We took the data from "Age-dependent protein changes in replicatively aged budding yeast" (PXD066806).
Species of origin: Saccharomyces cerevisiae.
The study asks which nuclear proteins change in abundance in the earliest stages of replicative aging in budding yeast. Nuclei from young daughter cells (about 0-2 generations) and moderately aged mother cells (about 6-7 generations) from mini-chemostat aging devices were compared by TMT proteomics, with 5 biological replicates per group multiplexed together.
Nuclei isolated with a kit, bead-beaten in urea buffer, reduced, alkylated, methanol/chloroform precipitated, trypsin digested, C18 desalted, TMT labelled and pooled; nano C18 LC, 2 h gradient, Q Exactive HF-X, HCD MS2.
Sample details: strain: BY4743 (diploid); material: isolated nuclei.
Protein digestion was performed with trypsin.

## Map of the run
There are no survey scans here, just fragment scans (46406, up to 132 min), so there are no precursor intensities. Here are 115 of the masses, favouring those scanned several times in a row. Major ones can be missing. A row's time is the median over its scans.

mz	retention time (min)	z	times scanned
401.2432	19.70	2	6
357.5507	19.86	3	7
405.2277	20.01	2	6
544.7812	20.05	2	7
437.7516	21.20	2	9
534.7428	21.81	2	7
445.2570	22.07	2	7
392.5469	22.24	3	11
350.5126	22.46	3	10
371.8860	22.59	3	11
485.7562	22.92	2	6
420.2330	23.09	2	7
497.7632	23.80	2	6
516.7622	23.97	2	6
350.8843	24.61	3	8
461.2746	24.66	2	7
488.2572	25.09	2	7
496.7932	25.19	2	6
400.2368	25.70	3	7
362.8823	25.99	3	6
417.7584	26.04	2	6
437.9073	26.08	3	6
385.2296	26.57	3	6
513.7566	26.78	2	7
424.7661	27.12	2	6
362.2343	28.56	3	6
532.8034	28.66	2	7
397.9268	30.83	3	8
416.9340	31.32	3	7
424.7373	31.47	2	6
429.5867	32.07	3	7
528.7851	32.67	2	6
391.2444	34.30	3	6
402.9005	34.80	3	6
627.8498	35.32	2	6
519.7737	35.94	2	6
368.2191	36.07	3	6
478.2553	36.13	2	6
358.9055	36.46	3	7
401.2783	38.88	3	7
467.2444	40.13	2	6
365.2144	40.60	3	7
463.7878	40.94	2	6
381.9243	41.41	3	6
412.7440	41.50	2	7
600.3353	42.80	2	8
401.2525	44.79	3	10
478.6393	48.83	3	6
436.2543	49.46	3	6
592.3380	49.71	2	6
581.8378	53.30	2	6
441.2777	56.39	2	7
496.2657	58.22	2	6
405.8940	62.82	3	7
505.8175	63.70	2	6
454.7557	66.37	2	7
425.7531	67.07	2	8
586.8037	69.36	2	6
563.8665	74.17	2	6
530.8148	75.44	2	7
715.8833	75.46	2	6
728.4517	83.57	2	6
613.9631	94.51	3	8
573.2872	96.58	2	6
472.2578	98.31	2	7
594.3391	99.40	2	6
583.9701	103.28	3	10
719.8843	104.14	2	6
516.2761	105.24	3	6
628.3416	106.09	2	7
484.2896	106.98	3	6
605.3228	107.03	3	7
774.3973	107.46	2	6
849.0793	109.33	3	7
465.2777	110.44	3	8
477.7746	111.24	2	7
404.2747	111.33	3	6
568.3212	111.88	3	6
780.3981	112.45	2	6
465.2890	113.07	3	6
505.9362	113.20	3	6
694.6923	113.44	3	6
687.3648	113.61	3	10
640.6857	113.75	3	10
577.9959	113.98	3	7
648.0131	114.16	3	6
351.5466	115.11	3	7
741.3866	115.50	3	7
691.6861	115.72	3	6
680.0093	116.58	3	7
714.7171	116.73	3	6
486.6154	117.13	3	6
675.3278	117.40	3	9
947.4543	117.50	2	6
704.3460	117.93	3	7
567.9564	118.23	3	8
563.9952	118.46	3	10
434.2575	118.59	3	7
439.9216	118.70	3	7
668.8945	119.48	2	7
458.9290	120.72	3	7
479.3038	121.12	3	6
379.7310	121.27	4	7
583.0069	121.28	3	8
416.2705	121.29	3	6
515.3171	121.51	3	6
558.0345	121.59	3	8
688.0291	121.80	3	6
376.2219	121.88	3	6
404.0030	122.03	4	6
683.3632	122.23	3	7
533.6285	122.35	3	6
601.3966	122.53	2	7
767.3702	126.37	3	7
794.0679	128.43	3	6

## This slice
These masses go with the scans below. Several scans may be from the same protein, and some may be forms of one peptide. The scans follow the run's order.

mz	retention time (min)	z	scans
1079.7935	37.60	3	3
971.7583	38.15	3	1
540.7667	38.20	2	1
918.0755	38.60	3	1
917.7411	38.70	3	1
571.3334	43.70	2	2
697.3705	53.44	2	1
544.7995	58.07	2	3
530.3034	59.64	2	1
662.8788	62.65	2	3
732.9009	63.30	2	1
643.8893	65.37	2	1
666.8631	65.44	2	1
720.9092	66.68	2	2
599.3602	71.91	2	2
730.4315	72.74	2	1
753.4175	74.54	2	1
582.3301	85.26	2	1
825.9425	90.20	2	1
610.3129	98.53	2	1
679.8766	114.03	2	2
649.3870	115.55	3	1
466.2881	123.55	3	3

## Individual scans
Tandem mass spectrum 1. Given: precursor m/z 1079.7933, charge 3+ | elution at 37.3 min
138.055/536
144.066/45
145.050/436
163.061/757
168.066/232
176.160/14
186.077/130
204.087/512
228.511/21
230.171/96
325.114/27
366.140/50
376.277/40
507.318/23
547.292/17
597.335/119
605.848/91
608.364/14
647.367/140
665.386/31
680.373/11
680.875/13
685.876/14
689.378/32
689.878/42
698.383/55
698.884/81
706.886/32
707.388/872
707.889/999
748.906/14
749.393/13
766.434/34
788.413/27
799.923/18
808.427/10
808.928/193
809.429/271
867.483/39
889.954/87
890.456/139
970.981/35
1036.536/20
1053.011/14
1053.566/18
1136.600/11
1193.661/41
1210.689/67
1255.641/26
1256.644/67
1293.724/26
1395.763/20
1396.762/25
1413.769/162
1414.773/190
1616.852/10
Peptide: [TMT6plex]-N[Glycan:HexNAc2Hex10]TTGTMK[TMT6plex]
ID confidence: good
Source protein: Probable circularly permuted 1,3-beta-glucanase YJL171C (TOH1, P46992)
Labelled peaks:
mz,ion
376.277,y1 +K[TMT6plex]
507.318,y2 +M
608.364,y3 +T
665.386,y4 +G
766.434,y5 +T
867.483,y6 +T
138.055,oxonium HexNAc fragment
144.066,oxonium HexNAc fragment
168.066,oxonium HexNAc-2H2O
186.077,oxonium HexNAc-H2O
204.087,oxonium HexNAc
366.140,oxonium HexHexNAc
605.848,Y0 2+
707.388,Y1 2+
808.928,Y2 2+
889.954,Y3 2+
970.981,Y4 2+
1210.689,Y0
1413.769,Y1
1616.852,Y2
230.171,whole tag
707.889,Y1 2+ isotope
809.429,Y2 2+ isotope
890.456,Y3 2+ isotope
1414.773,Y1 isotope

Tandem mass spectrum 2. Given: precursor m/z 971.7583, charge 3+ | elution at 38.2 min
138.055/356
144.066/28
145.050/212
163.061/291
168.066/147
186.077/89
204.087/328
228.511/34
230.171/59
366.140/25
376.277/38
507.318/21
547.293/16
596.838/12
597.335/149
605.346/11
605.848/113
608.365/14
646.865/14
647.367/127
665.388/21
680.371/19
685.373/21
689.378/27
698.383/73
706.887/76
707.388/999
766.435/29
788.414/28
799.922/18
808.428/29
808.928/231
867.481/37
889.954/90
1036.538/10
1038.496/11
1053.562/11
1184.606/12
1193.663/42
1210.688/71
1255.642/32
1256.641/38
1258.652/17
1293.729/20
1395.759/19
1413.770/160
Peptide: [TMT6plex]-N[Glycan:HexNAc2Hex8]TTGTMK[TMT6plex]
ID confidence: good
Source protein: Probable circularly permuted 1,3-beta-glucanase YJL171C (TOH1, P46992)
Labelled peaks:
mz,ion
376.277,y1 +K[TMT6plex]
507.318,y2 +M
608.365,y3 +T
665.388,y4 +G
766.435,y5 +T
867.481,y6 +T
138.055,oxonium HexNAc fragment
144.066,oxonium HexNAc fragment
168.066,oxonium HexNAc-2H2O
186.077,oxonium HexNAc-H2O
204.087,oxonium HexNAc
366.140,oxonium HexHexNAc
605.848,Y0 2+
707.388,Y1 2+
808.928,Y2 2+
889.954,Y3 2+
1210.688,Y0
1413.770,Y1
230.171,whole tag

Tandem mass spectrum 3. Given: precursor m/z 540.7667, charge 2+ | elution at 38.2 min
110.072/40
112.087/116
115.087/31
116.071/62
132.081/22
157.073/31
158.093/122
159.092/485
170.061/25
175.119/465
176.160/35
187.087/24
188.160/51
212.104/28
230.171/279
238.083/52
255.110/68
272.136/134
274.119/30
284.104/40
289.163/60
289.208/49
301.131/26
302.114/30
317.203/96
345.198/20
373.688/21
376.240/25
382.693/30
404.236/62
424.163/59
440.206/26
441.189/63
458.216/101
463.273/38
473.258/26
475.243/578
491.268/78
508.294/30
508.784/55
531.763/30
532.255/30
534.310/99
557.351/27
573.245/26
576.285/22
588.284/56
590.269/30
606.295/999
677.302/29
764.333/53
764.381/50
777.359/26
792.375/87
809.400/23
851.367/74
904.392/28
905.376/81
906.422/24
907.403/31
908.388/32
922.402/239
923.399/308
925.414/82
Peptide: [TMT6plex]-SSSDWNR
ID confidence: firm
Source protein: Probable circularly permuted 1,3-beta-glucanase YJL171C (TOH1, P46992)
Labelled peaks:
mz,ion
175.119,y1 +R
289.163,y2 +N
475.243,y3 +W
590.269,y4 +D
677.302,y5 +S
764.333,y6 +S
317.203,b1 +[TMT6plex]-S
404.236,b2 +S
491.268,b3 +S
606.295,b4 +D
792.375,b5 +W
906.422,b6 +N
158.093,y1-NH3
272.136,y2-NH3
458.216,y3-NH3
573.245,y4-NH3
473.258,b3-H2O
588.284,b4-H2O
289.208,a1
376.240,a2
463.273,a3
764.381,a5
531.763,precursor-H2O 2+
532.255,precursor-NH3 2+
274.119,internal-DW-CO
301.131,internal-WN
302.114,internal-DW
112.087,immonium R-NH3
159.092,immonium W
230.171,whole tag

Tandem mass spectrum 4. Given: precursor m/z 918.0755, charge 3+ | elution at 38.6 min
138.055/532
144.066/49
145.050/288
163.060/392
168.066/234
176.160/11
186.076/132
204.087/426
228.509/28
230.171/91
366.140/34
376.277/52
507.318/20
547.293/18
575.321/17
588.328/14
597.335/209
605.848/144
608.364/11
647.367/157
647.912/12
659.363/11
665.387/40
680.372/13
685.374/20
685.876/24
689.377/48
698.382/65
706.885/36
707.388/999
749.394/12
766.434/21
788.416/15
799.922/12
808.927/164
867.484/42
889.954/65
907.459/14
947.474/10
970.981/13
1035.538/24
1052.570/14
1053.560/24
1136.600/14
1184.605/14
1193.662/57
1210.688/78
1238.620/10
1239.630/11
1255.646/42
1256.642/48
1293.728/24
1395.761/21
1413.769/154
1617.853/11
Peptide: [TMT6plex]-N[Glycan:HexNAc2Hex7]TTGTMK[TMT6plex] via the M+1 peak
ID confidence: good
Source protein: Probable circularly permuted 1,3-beta-glucanase YJL171C (TOH1, P46992)
Labelled peaks:
mz,ion
376.277,y1 +K[TMT6plex]
507.318,y2 +M
608.364,y3 +T
665.387,y4 +G
766.434,y5 +T
867.484,y6 +T
138.055,oxonium HexNAc fragment
144.066,oxonium HexNAc fragment
168.066,oxonium HexNAc-2H2O
186.076,oxonium HexNAc-H2O
204.087,oxonium HexNAc
366.140,oxonium HexHexNAc
605.848,Y0 2+
707.388,Y1 2+
808.927,Y2 2+
889.954,Y3 2+
970.981,Y4 2+
1210.688,Y0
1413.769,Y1
230.171,whole tag

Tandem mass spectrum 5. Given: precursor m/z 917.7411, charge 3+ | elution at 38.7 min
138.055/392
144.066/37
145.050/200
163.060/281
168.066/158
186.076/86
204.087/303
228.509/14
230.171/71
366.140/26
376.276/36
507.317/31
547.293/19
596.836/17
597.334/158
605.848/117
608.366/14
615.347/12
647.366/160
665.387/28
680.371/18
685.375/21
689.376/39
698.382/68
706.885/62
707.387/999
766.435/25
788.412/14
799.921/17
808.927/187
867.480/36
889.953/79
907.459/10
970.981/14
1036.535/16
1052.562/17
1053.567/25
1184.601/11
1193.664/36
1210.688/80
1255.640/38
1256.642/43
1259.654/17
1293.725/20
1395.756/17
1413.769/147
Peptide: [TMT6plex]-N[Glycan:HexNAc2Hex7]TTGTMK[TMT6plex]
ID confidence: good
Source protein: Probable circularly permuted 1,3-beta-glucanase YJL171C (TOH1, P46992)
Labelled peaks:
mz,ion
376.276,y1 +K[TMT6plex]
507.317,y2 +M
608.366,y3 +T
665.387,y4 +G
766.435,y5 +T
867.480,y6 +T
138.055,oxonium HexNAc fragment
144.066,oxonium HexNAc fragment
168.066,oxonium HexNAc-2H2O
186.076,oxonium HexNAc-H2O
204.087,oxonium HexNAc
366.140,oxonium HexHexNAc
605.848,Y0 2+
707.387,Y1 2+
808.927,Y2 2+
889.953,Y3 2+
970.981,Y4 2+
1210.688,Y0
1413.769,Y1
230.171,whole tag

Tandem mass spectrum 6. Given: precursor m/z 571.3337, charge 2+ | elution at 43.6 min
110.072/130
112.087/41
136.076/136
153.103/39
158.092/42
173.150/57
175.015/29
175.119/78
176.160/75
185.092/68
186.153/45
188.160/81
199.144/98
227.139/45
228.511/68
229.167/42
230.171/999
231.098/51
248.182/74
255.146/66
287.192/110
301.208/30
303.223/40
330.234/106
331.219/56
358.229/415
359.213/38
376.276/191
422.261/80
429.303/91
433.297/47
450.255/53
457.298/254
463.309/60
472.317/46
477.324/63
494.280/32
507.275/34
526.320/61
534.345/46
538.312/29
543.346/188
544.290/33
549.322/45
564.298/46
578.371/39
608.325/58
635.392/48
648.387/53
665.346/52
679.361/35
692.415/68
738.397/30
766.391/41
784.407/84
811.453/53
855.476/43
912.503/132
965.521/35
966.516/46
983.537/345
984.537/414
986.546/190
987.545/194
Peptide: [TMT6plex]-GYGGTTK[TMT6plex]
ID confidence: firm
Source protein: Probable circularly permuted 1,3-beta-glucanase YJL171C (TOH1, P46992)
Labelled peaks:
mz,ion
376.276,y1 +K[TMT6plex]
477.324,y2 +T
578.371,y3 +T
635.392,y4 +G
692.415,y5 +G
855.476,y6 +Y
287.192,b1 +[TMT6plex]-G
450.255,b2 +Y
507.275,b3 +G
564.298,b4 +G
665.346,b5 +T
766.391,b6 +T
422.261,a2
738.397,a6
136.076,immonium Y
230.171,whole tag

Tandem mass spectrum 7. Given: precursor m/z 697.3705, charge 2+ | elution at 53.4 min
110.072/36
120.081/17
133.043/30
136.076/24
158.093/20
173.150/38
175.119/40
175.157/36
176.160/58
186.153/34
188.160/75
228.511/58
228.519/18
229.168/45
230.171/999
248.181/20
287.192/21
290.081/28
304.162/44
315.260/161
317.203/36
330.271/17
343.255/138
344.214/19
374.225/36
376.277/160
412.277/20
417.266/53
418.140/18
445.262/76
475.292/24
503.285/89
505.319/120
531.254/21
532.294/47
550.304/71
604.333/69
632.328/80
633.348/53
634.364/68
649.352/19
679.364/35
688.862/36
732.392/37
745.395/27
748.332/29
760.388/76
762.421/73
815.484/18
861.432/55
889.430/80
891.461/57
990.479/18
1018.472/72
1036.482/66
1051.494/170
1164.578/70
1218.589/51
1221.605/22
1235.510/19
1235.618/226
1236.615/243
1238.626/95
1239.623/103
Peptide: [TMT6plex]-IC[Carbamidomethyl]EQEEK[TMT6plex]
ID confidence: firm
Source protein: ATP-dependent (S)-NAD(P)H-hydrate dehydratase (NNR2, P36059)
Labelled peaks:
mz,ion
376.277,y1 +K[TMT6plex]
505.319,y2 +E
634.364,y3 +E
762.421,y4 +Q
891.461,y5 +E
1051.494,y6 +C[Carbamidomethyl]
343.255,b1 +[TMT6plex]-I
503.285,b2 +C[Carbamidomethyl]
632.328,b3 +E
760.388,b4 +Q
889.430,b5 +E
1018.472,b6 +E
745.395,y4-NH3
315.260,a1
475.292,a2
604.333,a3
732.392,a4
861.432,a5
990.479,a6
688.862,precursor-NH3 2+
418.140,internal-C[Carbamidomethyl]EQ
133.043,immonium C(cam)
230.171,whole tag

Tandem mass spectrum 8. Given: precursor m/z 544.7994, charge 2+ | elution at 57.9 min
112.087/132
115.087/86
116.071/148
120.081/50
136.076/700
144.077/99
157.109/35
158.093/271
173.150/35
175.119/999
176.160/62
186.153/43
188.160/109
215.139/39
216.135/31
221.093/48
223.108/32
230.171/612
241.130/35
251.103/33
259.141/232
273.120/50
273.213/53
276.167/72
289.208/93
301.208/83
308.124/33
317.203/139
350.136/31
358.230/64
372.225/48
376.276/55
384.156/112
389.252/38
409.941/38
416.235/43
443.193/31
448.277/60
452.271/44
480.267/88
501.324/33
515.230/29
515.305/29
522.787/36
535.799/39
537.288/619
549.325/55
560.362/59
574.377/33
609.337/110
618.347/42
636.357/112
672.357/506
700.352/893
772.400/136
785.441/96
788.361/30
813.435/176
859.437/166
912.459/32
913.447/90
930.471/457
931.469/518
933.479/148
Peptide: [TMT6plex]-SYGYITR
ID confidence: firm
Source protein: Probable circularly permuted 1,3-beta-glucanase YJL171C (TOH1, P46992)
Labelled peaks:
mz,ion
175.119,y1 +R
276.167,y2 +T
389.252,y3 +I
609.337,y5 +GY
772.400,y6 +Y
317.203,b1 +[TMT6plex]-S
480.267,b2 +Y
537.288,b3 +G
700.352,b4 +Y
813.435,b5 +I
157.109,y1-H2O
158.093,y1-NH3
259.141,y2-NH3
372.225,y3-NH3
289.208,a1
452.271,a2
672.357,a4
785.441,a5
535.799,precursor-H2O 2+
215.139,internal-IT
221.093,internal-YG
384.156,internal-YGY
112.087,immonium R-NH3
136.076,immonium Y
230.171,whole tag

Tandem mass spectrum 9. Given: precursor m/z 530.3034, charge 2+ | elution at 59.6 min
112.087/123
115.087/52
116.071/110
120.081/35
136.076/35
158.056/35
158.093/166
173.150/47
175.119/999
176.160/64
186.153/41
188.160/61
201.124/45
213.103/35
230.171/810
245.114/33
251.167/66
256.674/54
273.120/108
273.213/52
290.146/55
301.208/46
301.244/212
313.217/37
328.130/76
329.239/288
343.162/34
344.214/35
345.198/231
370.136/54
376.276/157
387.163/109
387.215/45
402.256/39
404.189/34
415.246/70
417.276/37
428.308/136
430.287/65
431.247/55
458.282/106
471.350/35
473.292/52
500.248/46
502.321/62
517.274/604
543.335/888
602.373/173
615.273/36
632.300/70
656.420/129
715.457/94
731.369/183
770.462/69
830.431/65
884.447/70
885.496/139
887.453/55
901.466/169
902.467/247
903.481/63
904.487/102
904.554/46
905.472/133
Peptide: [TMT6plex]-VVDINDR
ID confidence: good
Source protein: C-1-tetrahydrofolate synthase, mitochondrial (MIS1, P09440) (or a close relative)
Labelled peaks:
mz,ion
175.119,y1 +R
290.146,y2 +D
404.189,y3 +N
517.274,y4 +I
632.300,y5 +D
731.369,y6 +V
329.239,b1 +[TMT6plex]-V
428.308,b2 +V
543.335,b3 +D
656.420,b4 +I
770.462,b5 +N
885.496,b6 +D
158.093,y1-NH3
273.120,y2-NH3
387.163,y3-NH3
500.248,y4-NH3
615.273,y5-NH3
301.244,a1
343.162,internal-DIN
112.087,immonium R-NH3
230.171,whole tag

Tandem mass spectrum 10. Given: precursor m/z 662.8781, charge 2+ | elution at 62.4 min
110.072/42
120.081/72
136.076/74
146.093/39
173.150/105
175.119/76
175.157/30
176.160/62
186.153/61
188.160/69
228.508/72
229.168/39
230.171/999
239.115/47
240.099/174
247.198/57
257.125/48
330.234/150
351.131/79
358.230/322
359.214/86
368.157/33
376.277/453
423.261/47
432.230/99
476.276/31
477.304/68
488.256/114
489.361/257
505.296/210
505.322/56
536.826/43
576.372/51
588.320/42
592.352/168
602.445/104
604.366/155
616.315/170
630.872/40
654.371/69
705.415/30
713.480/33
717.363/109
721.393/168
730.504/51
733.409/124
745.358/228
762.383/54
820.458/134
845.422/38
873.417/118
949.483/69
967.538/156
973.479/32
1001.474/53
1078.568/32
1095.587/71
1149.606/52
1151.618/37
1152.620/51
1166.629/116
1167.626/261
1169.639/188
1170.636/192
Peptide: [TMT6plex]-QFVESEK[TMT6plex]
ID confidence: firm
Source protein: C-1-tetrahydrofolate synthase, mitochondrial (MIS1, P09440)
Labelled peaks:
mz,ion
376.277,y1 +K[TMT6plex]
505.322,y2 +E
592.352,y3 +S
721.393,y4 +E
820.458,y5 +V
967.538,y6 +F
358.230,b1 +[TMT6plex]-Q
505.296,b2 +F
604.366,b3 +V
733.409,b4 +E
949.483,b6 +SE
330.234,a1
477.304,a2
576.372,a3
705.415,a4
654.371,precursor-NH3 2+
120.081,immonium F
230.171,whole tag

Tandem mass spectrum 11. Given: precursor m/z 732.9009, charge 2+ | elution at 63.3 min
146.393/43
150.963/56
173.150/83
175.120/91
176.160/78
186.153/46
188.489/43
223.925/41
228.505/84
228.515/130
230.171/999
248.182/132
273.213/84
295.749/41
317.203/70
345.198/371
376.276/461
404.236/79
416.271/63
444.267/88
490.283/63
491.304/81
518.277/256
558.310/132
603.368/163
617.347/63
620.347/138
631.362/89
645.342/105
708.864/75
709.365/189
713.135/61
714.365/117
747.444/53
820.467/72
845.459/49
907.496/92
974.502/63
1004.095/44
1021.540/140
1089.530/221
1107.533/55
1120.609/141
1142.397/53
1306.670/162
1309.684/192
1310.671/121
Peptide: [TMT6plex]-DVNSSIEDK[TMT6plex]
ID confidence: firm
Source protein: C-1-tetrahydrofolate synthase, mitochondrial (MIS1, P09440)
Labelled peaks:
mz,ion
376.276,y1 +K[TMT6plex]
491.304,y2 +D
620.347,y3 +E
820.467,y5 +SI
907.496,y6 +S
1021.540,y7 +N
1120.609,y8 +V
345.198,b1 +[TMT6plex]-D
444.267,b2 +V
558.310,b3 +N
645.342,b4 +S
845.459,b6 +SI
974.502,b7 +E
1089.530,b8 +D
714.365,b5-H2O
317.203,a1
416.271,a2
617.347,a4
230.171,whole tag

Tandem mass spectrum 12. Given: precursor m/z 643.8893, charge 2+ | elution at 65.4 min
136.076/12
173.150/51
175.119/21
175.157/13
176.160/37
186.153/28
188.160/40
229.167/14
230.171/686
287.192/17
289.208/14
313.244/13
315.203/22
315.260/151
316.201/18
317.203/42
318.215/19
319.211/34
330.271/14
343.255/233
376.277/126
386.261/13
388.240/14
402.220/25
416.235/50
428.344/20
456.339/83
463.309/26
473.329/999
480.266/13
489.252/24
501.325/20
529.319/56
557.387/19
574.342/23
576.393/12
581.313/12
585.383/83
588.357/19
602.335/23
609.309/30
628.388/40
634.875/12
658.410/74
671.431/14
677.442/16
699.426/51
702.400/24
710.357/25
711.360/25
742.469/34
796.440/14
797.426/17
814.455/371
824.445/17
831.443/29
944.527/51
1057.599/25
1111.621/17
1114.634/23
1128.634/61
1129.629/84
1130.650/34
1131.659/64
Peptide: [TMT6plex]-IIENDPK[TMT6plex]
ID confidence: firm
Source protein: Quinidine resistance protein 2 (QDR2, P40474)
Labelled peaks:
mz,ion
376.277,y1 +K[TMT6plex]
473.329,y2 +P
588.357,y3 +D
702.400,y4 +N
831.443,y5 +E
944.527,y6 +I
343.255,b1 +[TMT6plex]-I
456.339,b2 +I
585.383,b3 +E
699.426,b4 +N
814.455,b5 +D
796.440,b5-H2O
797.426,b5-NH3
315.260,a1
428.344,a2
557.387,a3
671.431,a4
230.171,whole tag

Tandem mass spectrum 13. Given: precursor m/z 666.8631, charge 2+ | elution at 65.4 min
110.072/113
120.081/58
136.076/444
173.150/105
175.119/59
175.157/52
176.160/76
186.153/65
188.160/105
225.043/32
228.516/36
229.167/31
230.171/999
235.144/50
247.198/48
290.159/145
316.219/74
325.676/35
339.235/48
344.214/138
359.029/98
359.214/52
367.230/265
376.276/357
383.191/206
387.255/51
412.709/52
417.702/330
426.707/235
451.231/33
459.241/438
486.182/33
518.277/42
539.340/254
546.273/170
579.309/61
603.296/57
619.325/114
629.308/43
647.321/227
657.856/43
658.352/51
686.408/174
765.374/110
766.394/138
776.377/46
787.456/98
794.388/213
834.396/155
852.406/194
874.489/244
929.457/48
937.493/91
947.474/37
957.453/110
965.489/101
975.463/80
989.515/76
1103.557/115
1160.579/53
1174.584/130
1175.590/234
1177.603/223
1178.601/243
Peptide: [TMT6plex]-NDSTFYK[TMT6plex]
ID confidence: firm
Source protein: C-1-tetrahydrofolate synthase, mitochondrial (MIS1, P09440)
Labelled peaks:
mz,ion
376.276,y1 +K[TMT6plex]
539.340,y2 +Y
686.408,y3 +F
787.456,y4 +T
874.489,y5 +S
989.515,y6 +D
344.214,b1 +[TMT6plex]-N
459.241,b2 +D
546.273,b3 +S
647.321,b4 +T
794.388,b5 +F
957.453,b6 +Y
629.308,b4-H2O
776.377,b5-H2O
316.219,a1
518.277,a3
619.325,a4
766.394,a5
929.457,a6
657.856,precursor-H2O 2+
658.352,precursor-NH3 2+
120.081,immonium F
136.076,immonium Y
230.171,whole tag

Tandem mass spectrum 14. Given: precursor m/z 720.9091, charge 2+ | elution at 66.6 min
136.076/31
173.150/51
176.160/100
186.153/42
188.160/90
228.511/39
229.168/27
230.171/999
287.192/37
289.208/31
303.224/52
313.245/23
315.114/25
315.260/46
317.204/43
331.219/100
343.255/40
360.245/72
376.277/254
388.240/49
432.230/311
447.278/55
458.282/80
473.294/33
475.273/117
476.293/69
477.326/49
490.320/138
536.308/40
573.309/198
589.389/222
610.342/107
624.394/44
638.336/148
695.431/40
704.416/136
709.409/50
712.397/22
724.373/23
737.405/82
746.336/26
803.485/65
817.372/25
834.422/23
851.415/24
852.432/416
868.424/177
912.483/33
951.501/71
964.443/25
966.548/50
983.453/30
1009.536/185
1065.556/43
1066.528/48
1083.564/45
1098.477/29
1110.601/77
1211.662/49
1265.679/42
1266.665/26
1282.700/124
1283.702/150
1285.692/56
Peptide: [TMT6plex]-TGSYVDVNK[TMT6plex]
ID confidence: firm
Source protein: Probable circularly permuted 1,3-beta-glucanase YJL171C (TOH1, P46992)
Labelled peaks:
mz,ion
376.277,y1 +K[TMT6plex]
490.320,y2 +N
589.389,y3 +V
704.416,y4 +D
803.485,y5 +V
966.548,y6 +Y
1110.601,y8 +GS
331.219,b1 +[TMT6plex]-T
388.240,b2 +G
475.273,b3 +S
638.336,b4 +Y
737.405,b5 +V
852.432,b6 +D
951.501,b7 +V
473.294,y2-NH3
834.422,b6-H2O
303.224,a1
360.245,a2
447.278,a3
610.342,a4
709.409,a5
712.397,precursor-NH3 2+
136.076,immonium Y
230.171,whole tag

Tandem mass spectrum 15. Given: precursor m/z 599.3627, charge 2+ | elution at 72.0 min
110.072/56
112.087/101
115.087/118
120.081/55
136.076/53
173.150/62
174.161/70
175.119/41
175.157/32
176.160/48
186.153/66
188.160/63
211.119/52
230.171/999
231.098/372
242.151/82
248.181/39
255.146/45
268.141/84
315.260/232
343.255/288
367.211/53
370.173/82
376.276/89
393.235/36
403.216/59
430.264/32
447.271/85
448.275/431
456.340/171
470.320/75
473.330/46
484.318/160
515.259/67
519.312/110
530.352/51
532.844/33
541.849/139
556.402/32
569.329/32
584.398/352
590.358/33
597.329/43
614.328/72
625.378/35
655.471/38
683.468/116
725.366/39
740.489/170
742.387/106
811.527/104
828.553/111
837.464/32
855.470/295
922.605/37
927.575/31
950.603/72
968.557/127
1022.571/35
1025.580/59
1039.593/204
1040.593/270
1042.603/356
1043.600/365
Peptide: [TMT6plex]-IIQVGARPD
ID confidence: firm
Source protein: C-1-tetrahydrofolate synthase, mitochondrial (MIS1, P09440)
Labelled peaks:
mz,ion
231.098,y2 +PD
515.259,y5 +GAR
614.328,y6 +V
742.387,y7 +Q
855.470,y8 +I
343.255,b1 +[TMT6plex]-I
456.340,b2 +I
584.398,b3 +Q
683.468,b4 +V
740.489,b5 +G
811.527,b6 +A
484.318,b7 2+ +R
532.844,b8 2+ +P
370.173,y3-NH3
725.366,y7-NH3
837.464,y8-H2O
950.603,b7-NH3
315.260,a1
556.402,a3
655.471,a4
590.358,precursor-H2O 2+
112.087,immonium R-NH3
230.171,whole tag

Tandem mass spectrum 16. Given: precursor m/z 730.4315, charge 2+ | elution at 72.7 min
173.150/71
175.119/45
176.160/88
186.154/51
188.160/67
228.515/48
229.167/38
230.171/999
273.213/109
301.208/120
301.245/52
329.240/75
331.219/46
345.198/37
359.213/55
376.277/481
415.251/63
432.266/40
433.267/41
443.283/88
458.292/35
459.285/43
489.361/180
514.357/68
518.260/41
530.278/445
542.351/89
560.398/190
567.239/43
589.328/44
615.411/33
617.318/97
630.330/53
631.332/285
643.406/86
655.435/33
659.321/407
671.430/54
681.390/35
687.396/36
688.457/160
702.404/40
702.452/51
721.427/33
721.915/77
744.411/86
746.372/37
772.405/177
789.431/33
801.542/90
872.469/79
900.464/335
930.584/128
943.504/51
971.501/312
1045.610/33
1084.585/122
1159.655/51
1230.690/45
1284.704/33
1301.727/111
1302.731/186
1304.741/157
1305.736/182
Peptide: [TMT6plex]-ANDEIQAIK[TMT6plex]
ID confidence: firm
Source protein: C-1-tetrahydrofolate synthase, mitochondrial (MIS1, P09440)
Labelled peaks:
mz,ion
376.277,y1 +K[TMT6plex]
489.361,y2 +I
560.398,y3 +A
688.457,y4 +Q
801.542,y5 +I
930.584,y6 +E
1045.610,y7 +D
1159.655,y8 +N
301.208,b1 +[TMT6plex]-A
415.251,b2 +N
530.278,b3 +D
659.321,b4 +E
772.405,b5 +I
900.464,b6 +Q
971.501,b7 +A
1084.585,b8 +I
671.430,y4-NH3
273.213,a1
744.411,a5
872.469,a6
943.504,a7
721.427,precursor-H2O 2+
721.915,precursor-NH3 2+
230.171,whole tag

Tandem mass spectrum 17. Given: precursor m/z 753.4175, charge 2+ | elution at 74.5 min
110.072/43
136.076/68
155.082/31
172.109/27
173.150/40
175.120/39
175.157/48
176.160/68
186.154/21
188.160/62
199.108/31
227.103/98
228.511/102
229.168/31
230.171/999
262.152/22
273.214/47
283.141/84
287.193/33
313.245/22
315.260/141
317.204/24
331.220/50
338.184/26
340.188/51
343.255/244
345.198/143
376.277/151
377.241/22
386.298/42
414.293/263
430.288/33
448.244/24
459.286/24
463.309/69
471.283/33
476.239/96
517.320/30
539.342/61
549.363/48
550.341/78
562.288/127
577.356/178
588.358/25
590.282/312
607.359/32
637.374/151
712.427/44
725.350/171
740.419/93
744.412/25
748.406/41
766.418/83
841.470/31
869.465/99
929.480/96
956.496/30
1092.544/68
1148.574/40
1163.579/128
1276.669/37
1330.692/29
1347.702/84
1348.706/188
Peptide: [TMT6plex]-LAYYESSSK[TMT6plex]
ID confidence: firm
Source protein: Probable circularly permuted 1,3-beta-glucanase YJL171C (TOH1, P46992)
Labelled peaks:
mz,ion
376.277,y1 +K[TMT6plex]
463.309,y2 +S
550.341,y3 +S
637.374,y4 +S
766.418,y5 +E
929.480,y6 +Y
1092.544,y7 +Y
1163.579,y8 +A
343.255,b1 +[TMT6plex]-L
414.293,b2 +A
577.356,b3 +Y
740.419,b4 +Y
869.465,b5 +E
956.496,b6 +S
748.406,y5-H2O
315.260,a1
386.298,a2
549.363,a3
712.427,a4
841.470,a5
744.412,precursor-H2O 2+
136.076,immonium Y
230.171,whole tag

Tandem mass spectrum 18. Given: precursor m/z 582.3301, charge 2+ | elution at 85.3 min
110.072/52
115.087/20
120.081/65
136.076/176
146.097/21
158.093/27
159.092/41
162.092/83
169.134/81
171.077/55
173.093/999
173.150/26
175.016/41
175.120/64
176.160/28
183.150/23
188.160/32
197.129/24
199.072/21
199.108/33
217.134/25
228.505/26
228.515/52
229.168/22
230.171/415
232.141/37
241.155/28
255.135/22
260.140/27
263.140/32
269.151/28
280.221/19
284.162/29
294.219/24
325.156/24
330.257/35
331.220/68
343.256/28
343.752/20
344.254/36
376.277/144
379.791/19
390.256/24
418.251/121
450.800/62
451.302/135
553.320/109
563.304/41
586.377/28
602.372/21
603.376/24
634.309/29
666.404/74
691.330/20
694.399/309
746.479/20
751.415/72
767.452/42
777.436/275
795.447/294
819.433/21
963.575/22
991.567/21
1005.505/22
Peptide: [TMT6plex]-TSYITPVPG
ID confidence: good
Source protein: C-1-tetrahydrofolate synthase, mitochondrial (MIS1, P09440)
Labelled peaks:
mz,ion
173.093,y2 +PG
331.220,b1 +[TMT6plex]-T
418.251,b2 +S
694.399,b4 +YI
795.447,b5 +T
991.567,b7 +PV
563.304,b3-H2O
777.436,b5-H2O
390.256,a2
553.320,a3
666.404,a4
767.452,a5
963.575,a7
169.134,internal-PV-CO
197.129,internal-PV
199.108,internal-TP
136.076,immonium Y
230.171,whole tag

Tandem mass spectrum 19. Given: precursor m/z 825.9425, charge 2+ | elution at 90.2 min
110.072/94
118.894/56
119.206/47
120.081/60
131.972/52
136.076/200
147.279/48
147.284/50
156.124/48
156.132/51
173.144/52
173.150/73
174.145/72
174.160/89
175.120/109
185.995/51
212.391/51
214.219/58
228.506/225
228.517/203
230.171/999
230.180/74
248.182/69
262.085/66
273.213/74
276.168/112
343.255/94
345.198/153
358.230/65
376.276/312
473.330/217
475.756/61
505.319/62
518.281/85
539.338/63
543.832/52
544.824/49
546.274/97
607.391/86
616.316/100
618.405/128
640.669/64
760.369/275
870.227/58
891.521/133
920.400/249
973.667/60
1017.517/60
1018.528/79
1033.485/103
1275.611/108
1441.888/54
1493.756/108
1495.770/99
Peptide: [TMT6plex]-DSNVDC[Carbamidomethyl]IIEK[TMT6plex]
ID confidence: firm
Source protein: C-1-tetrahydrofolate synthase, mitochondrial (MIS1, P09440)
Labelled peaks:
mz,ion
376.276,y1 +K[TMT6plex]
505.319,y2 +E
618.405,y3 +I
891.521,y5 +C[Carbamidomethyl]I
345.198,b1 +[TMT6plex]-D
546.274,b3 +SN
760.369,b5 +VD
920.400,b6 +C[Carbamidomethyl]
1033.485,b7 +I
1275.611,b9 +IE
518.281,a3
230.171,whole tag

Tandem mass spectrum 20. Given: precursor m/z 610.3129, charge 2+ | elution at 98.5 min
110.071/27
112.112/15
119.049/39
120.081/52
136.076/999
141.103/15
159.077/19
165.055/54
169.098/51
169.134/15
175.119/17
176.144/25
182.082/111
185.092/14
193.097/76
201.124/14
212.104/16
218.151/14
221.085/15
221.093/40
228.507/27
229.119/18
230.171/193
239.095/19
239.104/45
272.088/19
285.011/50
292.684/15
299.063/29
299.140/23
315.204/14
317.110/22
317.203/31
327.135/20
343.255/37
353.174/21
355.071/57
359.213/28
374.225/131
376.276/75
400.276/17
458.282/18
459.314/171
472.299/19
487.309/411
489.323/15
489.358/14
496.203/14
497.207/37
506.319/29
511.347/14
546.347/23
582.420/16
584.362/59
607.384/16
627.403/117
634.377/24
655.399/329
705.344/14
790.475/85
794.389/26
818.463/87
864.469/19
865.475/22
Peptide: [TMT6plex]-SGIPAYYGY
ID confidence: firm
Source protein: Probable circularly permuted 1,3-beta-glucanase YJL171C (TOH1, P46992)
Labelled peaks:
mz,ion
182.082,y1 +Y
239.104,y2 +G
317.203,b1 +[TMT6plex]-S
374.225,b2 +G
487.309,b3 +I
584.362,b4 +P
655.399,b5 +A
818.463,b6 +Y
221.093,y2-H2O
459.314,a3
627.403,a5
141.103,internal-PA-CO
169.098,internal-PA
299.140,internal-YY-CO
327.135,internal-YY
136.076,immonium Y
230.171,whole tag

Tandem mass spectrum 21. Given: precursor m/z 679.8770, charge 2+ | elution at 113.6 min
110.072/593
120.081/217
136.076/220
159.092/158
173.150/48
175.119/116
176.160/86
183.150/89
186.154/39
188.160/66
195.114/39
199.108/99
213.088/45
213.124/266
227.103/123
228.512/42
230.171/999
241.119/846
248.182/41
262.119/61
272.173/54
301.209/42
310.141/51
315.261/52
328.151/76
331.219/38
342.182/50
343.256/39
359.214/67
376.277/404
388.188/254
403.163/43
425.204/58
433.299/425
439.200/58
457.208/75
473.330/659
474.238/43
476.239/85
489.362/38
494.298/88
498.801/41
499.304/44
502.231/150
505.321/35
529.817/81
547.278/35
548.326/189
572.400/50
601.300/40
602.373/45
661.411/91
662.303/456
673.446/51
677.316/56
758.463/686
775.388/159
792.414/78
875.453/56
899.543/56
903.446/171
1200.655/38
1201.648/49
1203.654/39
Peptide: no reliable match

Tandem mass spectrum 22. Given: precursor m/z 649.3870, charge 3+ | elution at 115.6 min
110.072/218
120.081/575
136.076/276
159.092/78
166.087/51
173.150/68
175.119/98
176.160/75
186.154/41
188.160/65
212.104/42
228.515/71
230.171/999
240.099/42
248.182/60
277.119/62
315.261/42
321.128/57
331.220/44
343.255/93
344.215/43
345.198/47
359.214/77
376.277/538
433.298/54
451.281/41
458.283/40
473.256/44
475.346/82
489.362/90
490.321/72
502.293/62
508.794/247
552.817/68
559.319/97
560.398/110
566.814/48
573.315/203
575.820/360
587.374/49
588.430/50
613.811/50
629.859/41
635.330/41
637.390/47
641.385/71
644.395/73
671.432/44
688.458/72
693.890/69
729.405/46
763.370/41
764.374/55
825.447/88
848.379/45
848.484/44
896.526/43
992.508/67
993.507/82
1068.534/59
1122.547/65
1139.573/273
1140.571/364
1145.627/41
Compared with scan 16, the neutral mass is about 486.29 Da heavier. The peaks in common include scan 16's y1, y2, y3 and y4. Moved by the same mass: that scan's b4 to 1145.627 (b6 here).
Peptide: [TMT6plex]-EK[TMT6plex]ANDEIQAIK[TMT6plex]
ID confidence: firm
Source protein: C-1-tetrahydrofolate synthase, mitochondrial (MIS1, P09440)
Labelled peaks:
mz,ion
376.277,y1 +K[TMT6plex]
489.362,y2 +I
560.398,y3 +A
688.458,y4 +Q
359.214,b1 +[TMT6plex]-E
451.281,b4 2+ +K[TMT6plex]AN
508.794,b5 2+ +D
1145.627,b6 +E
573.315,b6 2+
629.859,b7 2+ +I
693.890,b8 2+ +Q
729.405,b9 2+ +A
671.432,y4-NH3
331.220,a1
230.171,whole tag

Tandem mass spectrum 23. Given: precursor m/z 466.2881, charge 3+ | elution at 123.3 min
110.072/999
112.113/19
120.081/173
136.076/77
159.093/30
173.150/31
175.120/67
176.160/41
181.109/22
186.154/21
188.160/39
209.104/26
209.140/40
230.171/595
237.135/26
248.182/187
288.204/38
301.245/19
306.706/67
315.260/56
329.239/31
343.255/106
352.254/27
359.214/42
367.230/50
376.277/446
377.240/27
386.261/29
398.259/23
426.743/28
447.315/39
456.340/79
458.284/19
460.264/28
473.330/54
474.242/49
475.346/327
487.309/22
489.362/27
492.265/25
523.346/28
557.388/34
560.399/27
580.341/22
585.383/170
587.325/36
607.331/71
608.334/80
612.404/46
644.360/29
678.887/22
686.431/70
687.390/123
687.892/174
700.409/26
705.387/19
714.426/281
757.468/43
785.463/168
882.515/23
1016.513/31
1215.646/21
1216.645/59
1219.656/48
Peptide: [TMT6plex]-LLEEAHVK[TMT6plex]
ID confidence: firm
Source protein: C-1-tetrahydrofolate synthase, mitochondrial (MIS1, P09440)
Labelled peaks:
mz,ion
376.277,y1 +K[TMT6plex]
475.346,y2 +V
612.404,y3 +H
306.706,y3 2+
343.255,b1 +[TMT6plex]-L
456.340,b2 +L
585.383,b3 +E
714.426,b4 +E
785.463,b5 +A
315.260,a1
557.388,a3
686.431,a4
757.468,a5
181.109,internal-AH-CO
209.104,internal-AH
209.140,internal-HV-CO
237.135,internal-HV
110.072,immonium H
230.171,whole tag

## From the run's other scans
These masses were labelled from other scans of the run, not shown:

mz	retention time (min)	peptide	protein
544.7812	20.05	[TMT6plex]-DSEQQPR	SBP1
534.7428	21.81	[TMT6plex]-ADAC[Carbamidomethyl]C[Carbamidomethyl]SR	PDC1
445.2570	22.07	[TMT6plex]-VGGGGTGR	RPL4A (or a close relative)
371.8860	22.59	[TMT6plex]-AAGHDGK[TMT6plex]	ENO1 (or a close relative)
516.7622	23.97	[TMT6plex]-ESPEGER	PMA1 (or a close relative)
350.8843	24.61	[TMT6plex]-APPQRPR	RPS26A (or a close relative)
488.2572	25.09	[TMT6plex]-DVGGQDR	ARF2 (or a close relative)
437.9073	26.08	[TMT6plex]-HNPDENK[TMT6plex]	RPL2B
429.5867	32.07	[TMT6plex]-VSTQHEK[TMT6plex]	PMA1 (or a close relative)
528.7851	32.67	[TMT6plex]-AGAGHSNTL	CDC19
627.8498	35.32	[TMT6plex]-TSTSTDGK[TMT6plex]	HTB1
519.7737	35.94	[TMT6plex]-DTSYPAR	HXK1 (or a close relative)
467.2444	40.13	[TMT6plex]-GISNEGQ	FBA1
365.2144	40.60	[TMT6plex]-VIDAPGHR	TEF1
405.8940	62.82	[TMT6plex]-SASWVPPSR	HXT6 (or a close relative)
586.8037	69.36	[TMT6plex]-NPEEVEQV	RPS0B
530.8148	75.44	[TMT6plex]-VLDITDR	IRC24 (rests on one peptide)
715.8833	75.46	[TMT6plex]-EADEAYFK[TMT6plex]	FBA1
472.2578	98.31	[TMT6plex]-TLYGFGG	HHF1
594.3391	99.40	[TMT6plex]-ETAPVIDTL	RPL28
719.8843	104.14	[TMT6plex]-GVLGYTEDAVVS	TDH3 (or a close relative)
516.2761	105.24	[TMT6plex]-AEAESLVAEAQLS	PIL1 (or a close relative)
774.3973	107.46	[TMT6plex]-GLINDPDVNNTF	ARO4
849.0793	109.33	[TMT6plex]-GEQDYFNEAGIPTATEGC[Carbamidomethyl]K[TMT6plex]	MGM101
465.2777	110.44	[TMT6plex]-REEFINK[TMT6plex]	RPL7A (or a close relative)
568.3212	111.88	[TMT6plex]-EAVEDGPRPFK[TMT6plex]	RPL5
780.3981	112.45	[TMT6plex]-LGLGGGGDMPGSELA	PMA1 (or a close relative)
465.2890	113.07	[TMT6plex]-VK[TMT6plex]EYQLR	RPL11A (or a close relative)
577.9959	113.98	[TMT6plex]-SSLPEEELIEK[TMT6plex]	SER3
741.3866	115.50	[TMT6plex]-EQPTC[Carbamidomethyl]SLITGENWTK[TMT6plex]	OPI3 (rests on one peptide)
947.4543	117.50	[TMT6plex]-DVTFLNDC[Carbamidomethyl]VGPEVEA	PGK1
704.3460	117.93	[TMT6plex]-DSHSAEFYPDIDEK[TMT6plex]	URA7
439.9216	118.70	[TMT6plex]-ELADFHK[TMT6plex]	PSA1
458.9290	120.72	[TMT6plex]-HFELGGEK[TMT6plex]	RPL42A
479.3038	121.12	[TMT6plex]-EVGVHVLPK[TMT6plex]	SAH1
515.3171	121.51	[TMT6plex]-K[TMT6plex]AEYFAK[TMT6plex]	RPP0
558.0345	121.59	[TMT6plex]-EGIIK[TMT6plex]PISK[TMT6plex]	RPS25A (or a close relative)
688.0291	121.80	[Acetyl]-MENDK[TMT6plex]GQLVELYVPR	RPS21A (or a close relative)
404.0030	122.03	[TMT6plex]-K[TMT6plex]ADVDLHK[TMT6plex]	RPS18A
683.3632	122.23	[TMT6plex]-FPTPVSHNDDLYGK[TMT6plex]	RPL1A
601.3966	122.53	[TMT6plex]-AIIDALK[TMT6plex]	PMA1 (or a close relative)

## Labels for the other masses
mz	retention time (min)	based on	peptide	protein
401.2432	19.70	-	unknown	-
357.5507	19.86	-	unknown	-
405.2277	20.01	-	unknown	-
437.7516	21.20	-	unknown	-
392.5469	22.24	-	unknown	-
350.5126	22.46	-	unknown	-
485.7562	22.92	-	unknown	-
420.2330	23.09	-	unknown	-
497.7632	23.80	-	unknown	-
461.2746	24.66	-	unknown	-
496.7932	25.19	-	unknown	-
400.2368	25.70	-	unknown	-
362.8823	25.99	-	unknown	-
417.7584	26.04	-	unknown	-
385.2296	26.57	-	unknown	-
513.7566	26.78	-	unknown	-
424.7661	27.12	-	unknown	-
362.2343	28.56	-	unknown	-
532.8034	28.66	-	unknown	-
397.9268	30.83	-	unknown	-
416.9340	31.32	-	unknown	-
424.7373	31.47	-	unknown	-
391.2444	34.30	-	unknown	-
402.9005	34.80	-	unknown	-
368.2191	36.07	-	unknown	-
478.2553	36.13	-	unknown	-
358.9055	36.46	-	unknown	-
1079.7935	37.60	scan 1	[TMT6plex]-N[Glycan:HexNAc2Hex10]TTGTMK[TMT6plex]	TOH1
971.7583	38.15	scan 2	[TMT6plex]-N[Glycan:HexNAc2Hex8]TTGTMK[TMT6plex]	TOH1
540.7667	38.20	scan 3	[TMT6plex]-SSSDWNR	TOH1
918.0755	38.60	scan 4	[TMT6plex]-N[Glycan:HexNAc2Hex7]TTGTMK[TMT6plex] via the M+1 peak	TOH1
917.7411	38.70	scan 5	[TMT6plex]-N[Glycan:HexNAc2Hex7]TTGTMK[TMT6plex]	TOH1
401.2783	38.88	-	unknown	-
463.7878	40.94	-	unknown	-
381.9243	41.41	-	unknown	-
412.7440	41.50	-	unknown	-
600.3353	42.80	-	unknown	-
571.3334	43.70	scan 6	[TMT6plex]-GYGGTTK[TMT6plex]	TOH1
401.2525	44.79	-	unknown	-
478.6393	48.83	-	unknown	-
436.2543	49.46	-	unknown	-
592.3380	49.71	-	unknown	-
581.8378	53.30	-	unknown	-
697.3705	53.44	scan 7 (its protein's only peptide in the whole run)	[TMT6plex]-IC[Carbamidomethyl]EQEEK[TMT6plex]	NNR2 (rests on one peptide)
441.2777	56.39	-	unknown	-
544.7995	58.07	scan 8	[TMT6plex]-SYGYITR	TOH1
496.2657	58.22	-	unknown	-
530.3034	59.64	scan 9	[TMT6plex]-VVDINDR	MIS1 (or a close relative)
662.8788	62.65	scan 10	[TMT6plex]-QFVESEK[TMT6plex]	MIS1
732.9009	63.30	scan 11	[TMT6plex]-DVNSSIEDK[TMT6plex]	MIS1
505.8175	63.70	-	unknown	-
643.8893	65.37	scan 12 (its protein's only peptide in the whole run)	[TMT6plex]-IIENDPK[TMT6plex]	QDR2 (rests on one peptide)
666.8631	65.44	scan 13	[TMT6plex]-NDSTFYK[TMT6plex]	MIS1
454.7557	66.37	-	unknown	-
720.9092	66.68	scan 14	[TMT6plex]-TGSYVDVNK[TMT6plex]	TOH1
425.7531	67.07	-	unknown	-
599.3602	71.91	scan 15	[TMT6plex]-IIQVGARPD	MIS1
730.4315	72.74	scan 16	[TMT6plex]-ANDEIQAIK[TMT6plex]	MIS1
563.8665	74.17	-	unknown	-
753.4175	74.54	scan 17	[TMT6plex]-LAYYESSSK[TMT6plex]	TOH1
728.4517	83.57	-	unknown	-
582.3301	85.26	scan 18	[TMT6plex]-TSYITPVPG	MIS1
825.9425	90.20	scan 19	[TMT6plex]-DSNVDC[Carbamidomethyl]IIEK[TMT6plex]	MIS1
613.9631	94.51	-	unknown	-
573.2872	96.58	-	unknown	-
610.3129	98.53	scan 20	[TMT6plex]-SGIPAYYGY	TOH1
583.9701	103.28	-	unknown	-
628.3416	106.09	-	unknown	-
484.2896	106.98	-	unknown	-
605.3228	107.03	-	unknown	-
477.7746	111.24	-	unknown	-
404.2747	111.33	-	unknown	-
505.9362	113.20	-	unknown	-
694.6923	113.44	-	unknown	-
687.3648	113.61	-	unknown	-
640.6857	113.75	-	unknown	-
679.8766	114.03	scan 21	unknown	-
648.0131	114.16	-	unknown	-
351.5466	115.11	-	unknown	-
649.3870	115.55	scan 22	[TMT6plex]-EK[TMT6plex]ANDEIQAIK[TMT6plex]	MIS1
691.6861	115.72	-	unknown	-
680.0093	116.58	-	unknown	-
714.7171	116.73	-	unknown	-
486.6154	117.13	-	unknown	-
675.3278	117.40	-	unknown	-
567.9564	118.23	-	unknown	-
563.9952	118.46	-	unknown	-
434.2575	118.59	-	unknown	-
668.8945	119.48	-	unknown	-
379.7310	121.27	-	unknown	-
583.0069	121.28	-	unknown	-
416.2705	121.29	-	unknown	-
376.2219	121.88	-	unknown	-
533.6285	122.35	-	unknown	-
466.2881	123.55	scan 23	[TMT6plex]-LLEEAHVK[TMT6plex]	MIS1
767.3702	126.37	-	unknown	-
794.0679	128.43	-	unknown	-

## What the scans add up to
- Scans 1, 2, 3, 4, 5, 6, 8, 14, 17 and 20: 7 peptides of Probable circularly permuted 1,3-beta-glucanase YJL171C (TOH1, P46992). These scans cover residues 36-44, 103-118, 191-204 and 293-306 of its 396 residues.
- Scans 9, 10, 11, 13, 15, 16, 18, 19, 22 and 23: 10 peptides of C-1-tetrahydrofolate synthase, mitochondrial (MIS1, P09440). These scans cover residues 49-59, 71-79, 93-102, 184-191, 294-302, 323-329, 500-506, 562-568 and 858-866 of its 975 residues. 1 of the peptides could also come from a close relative.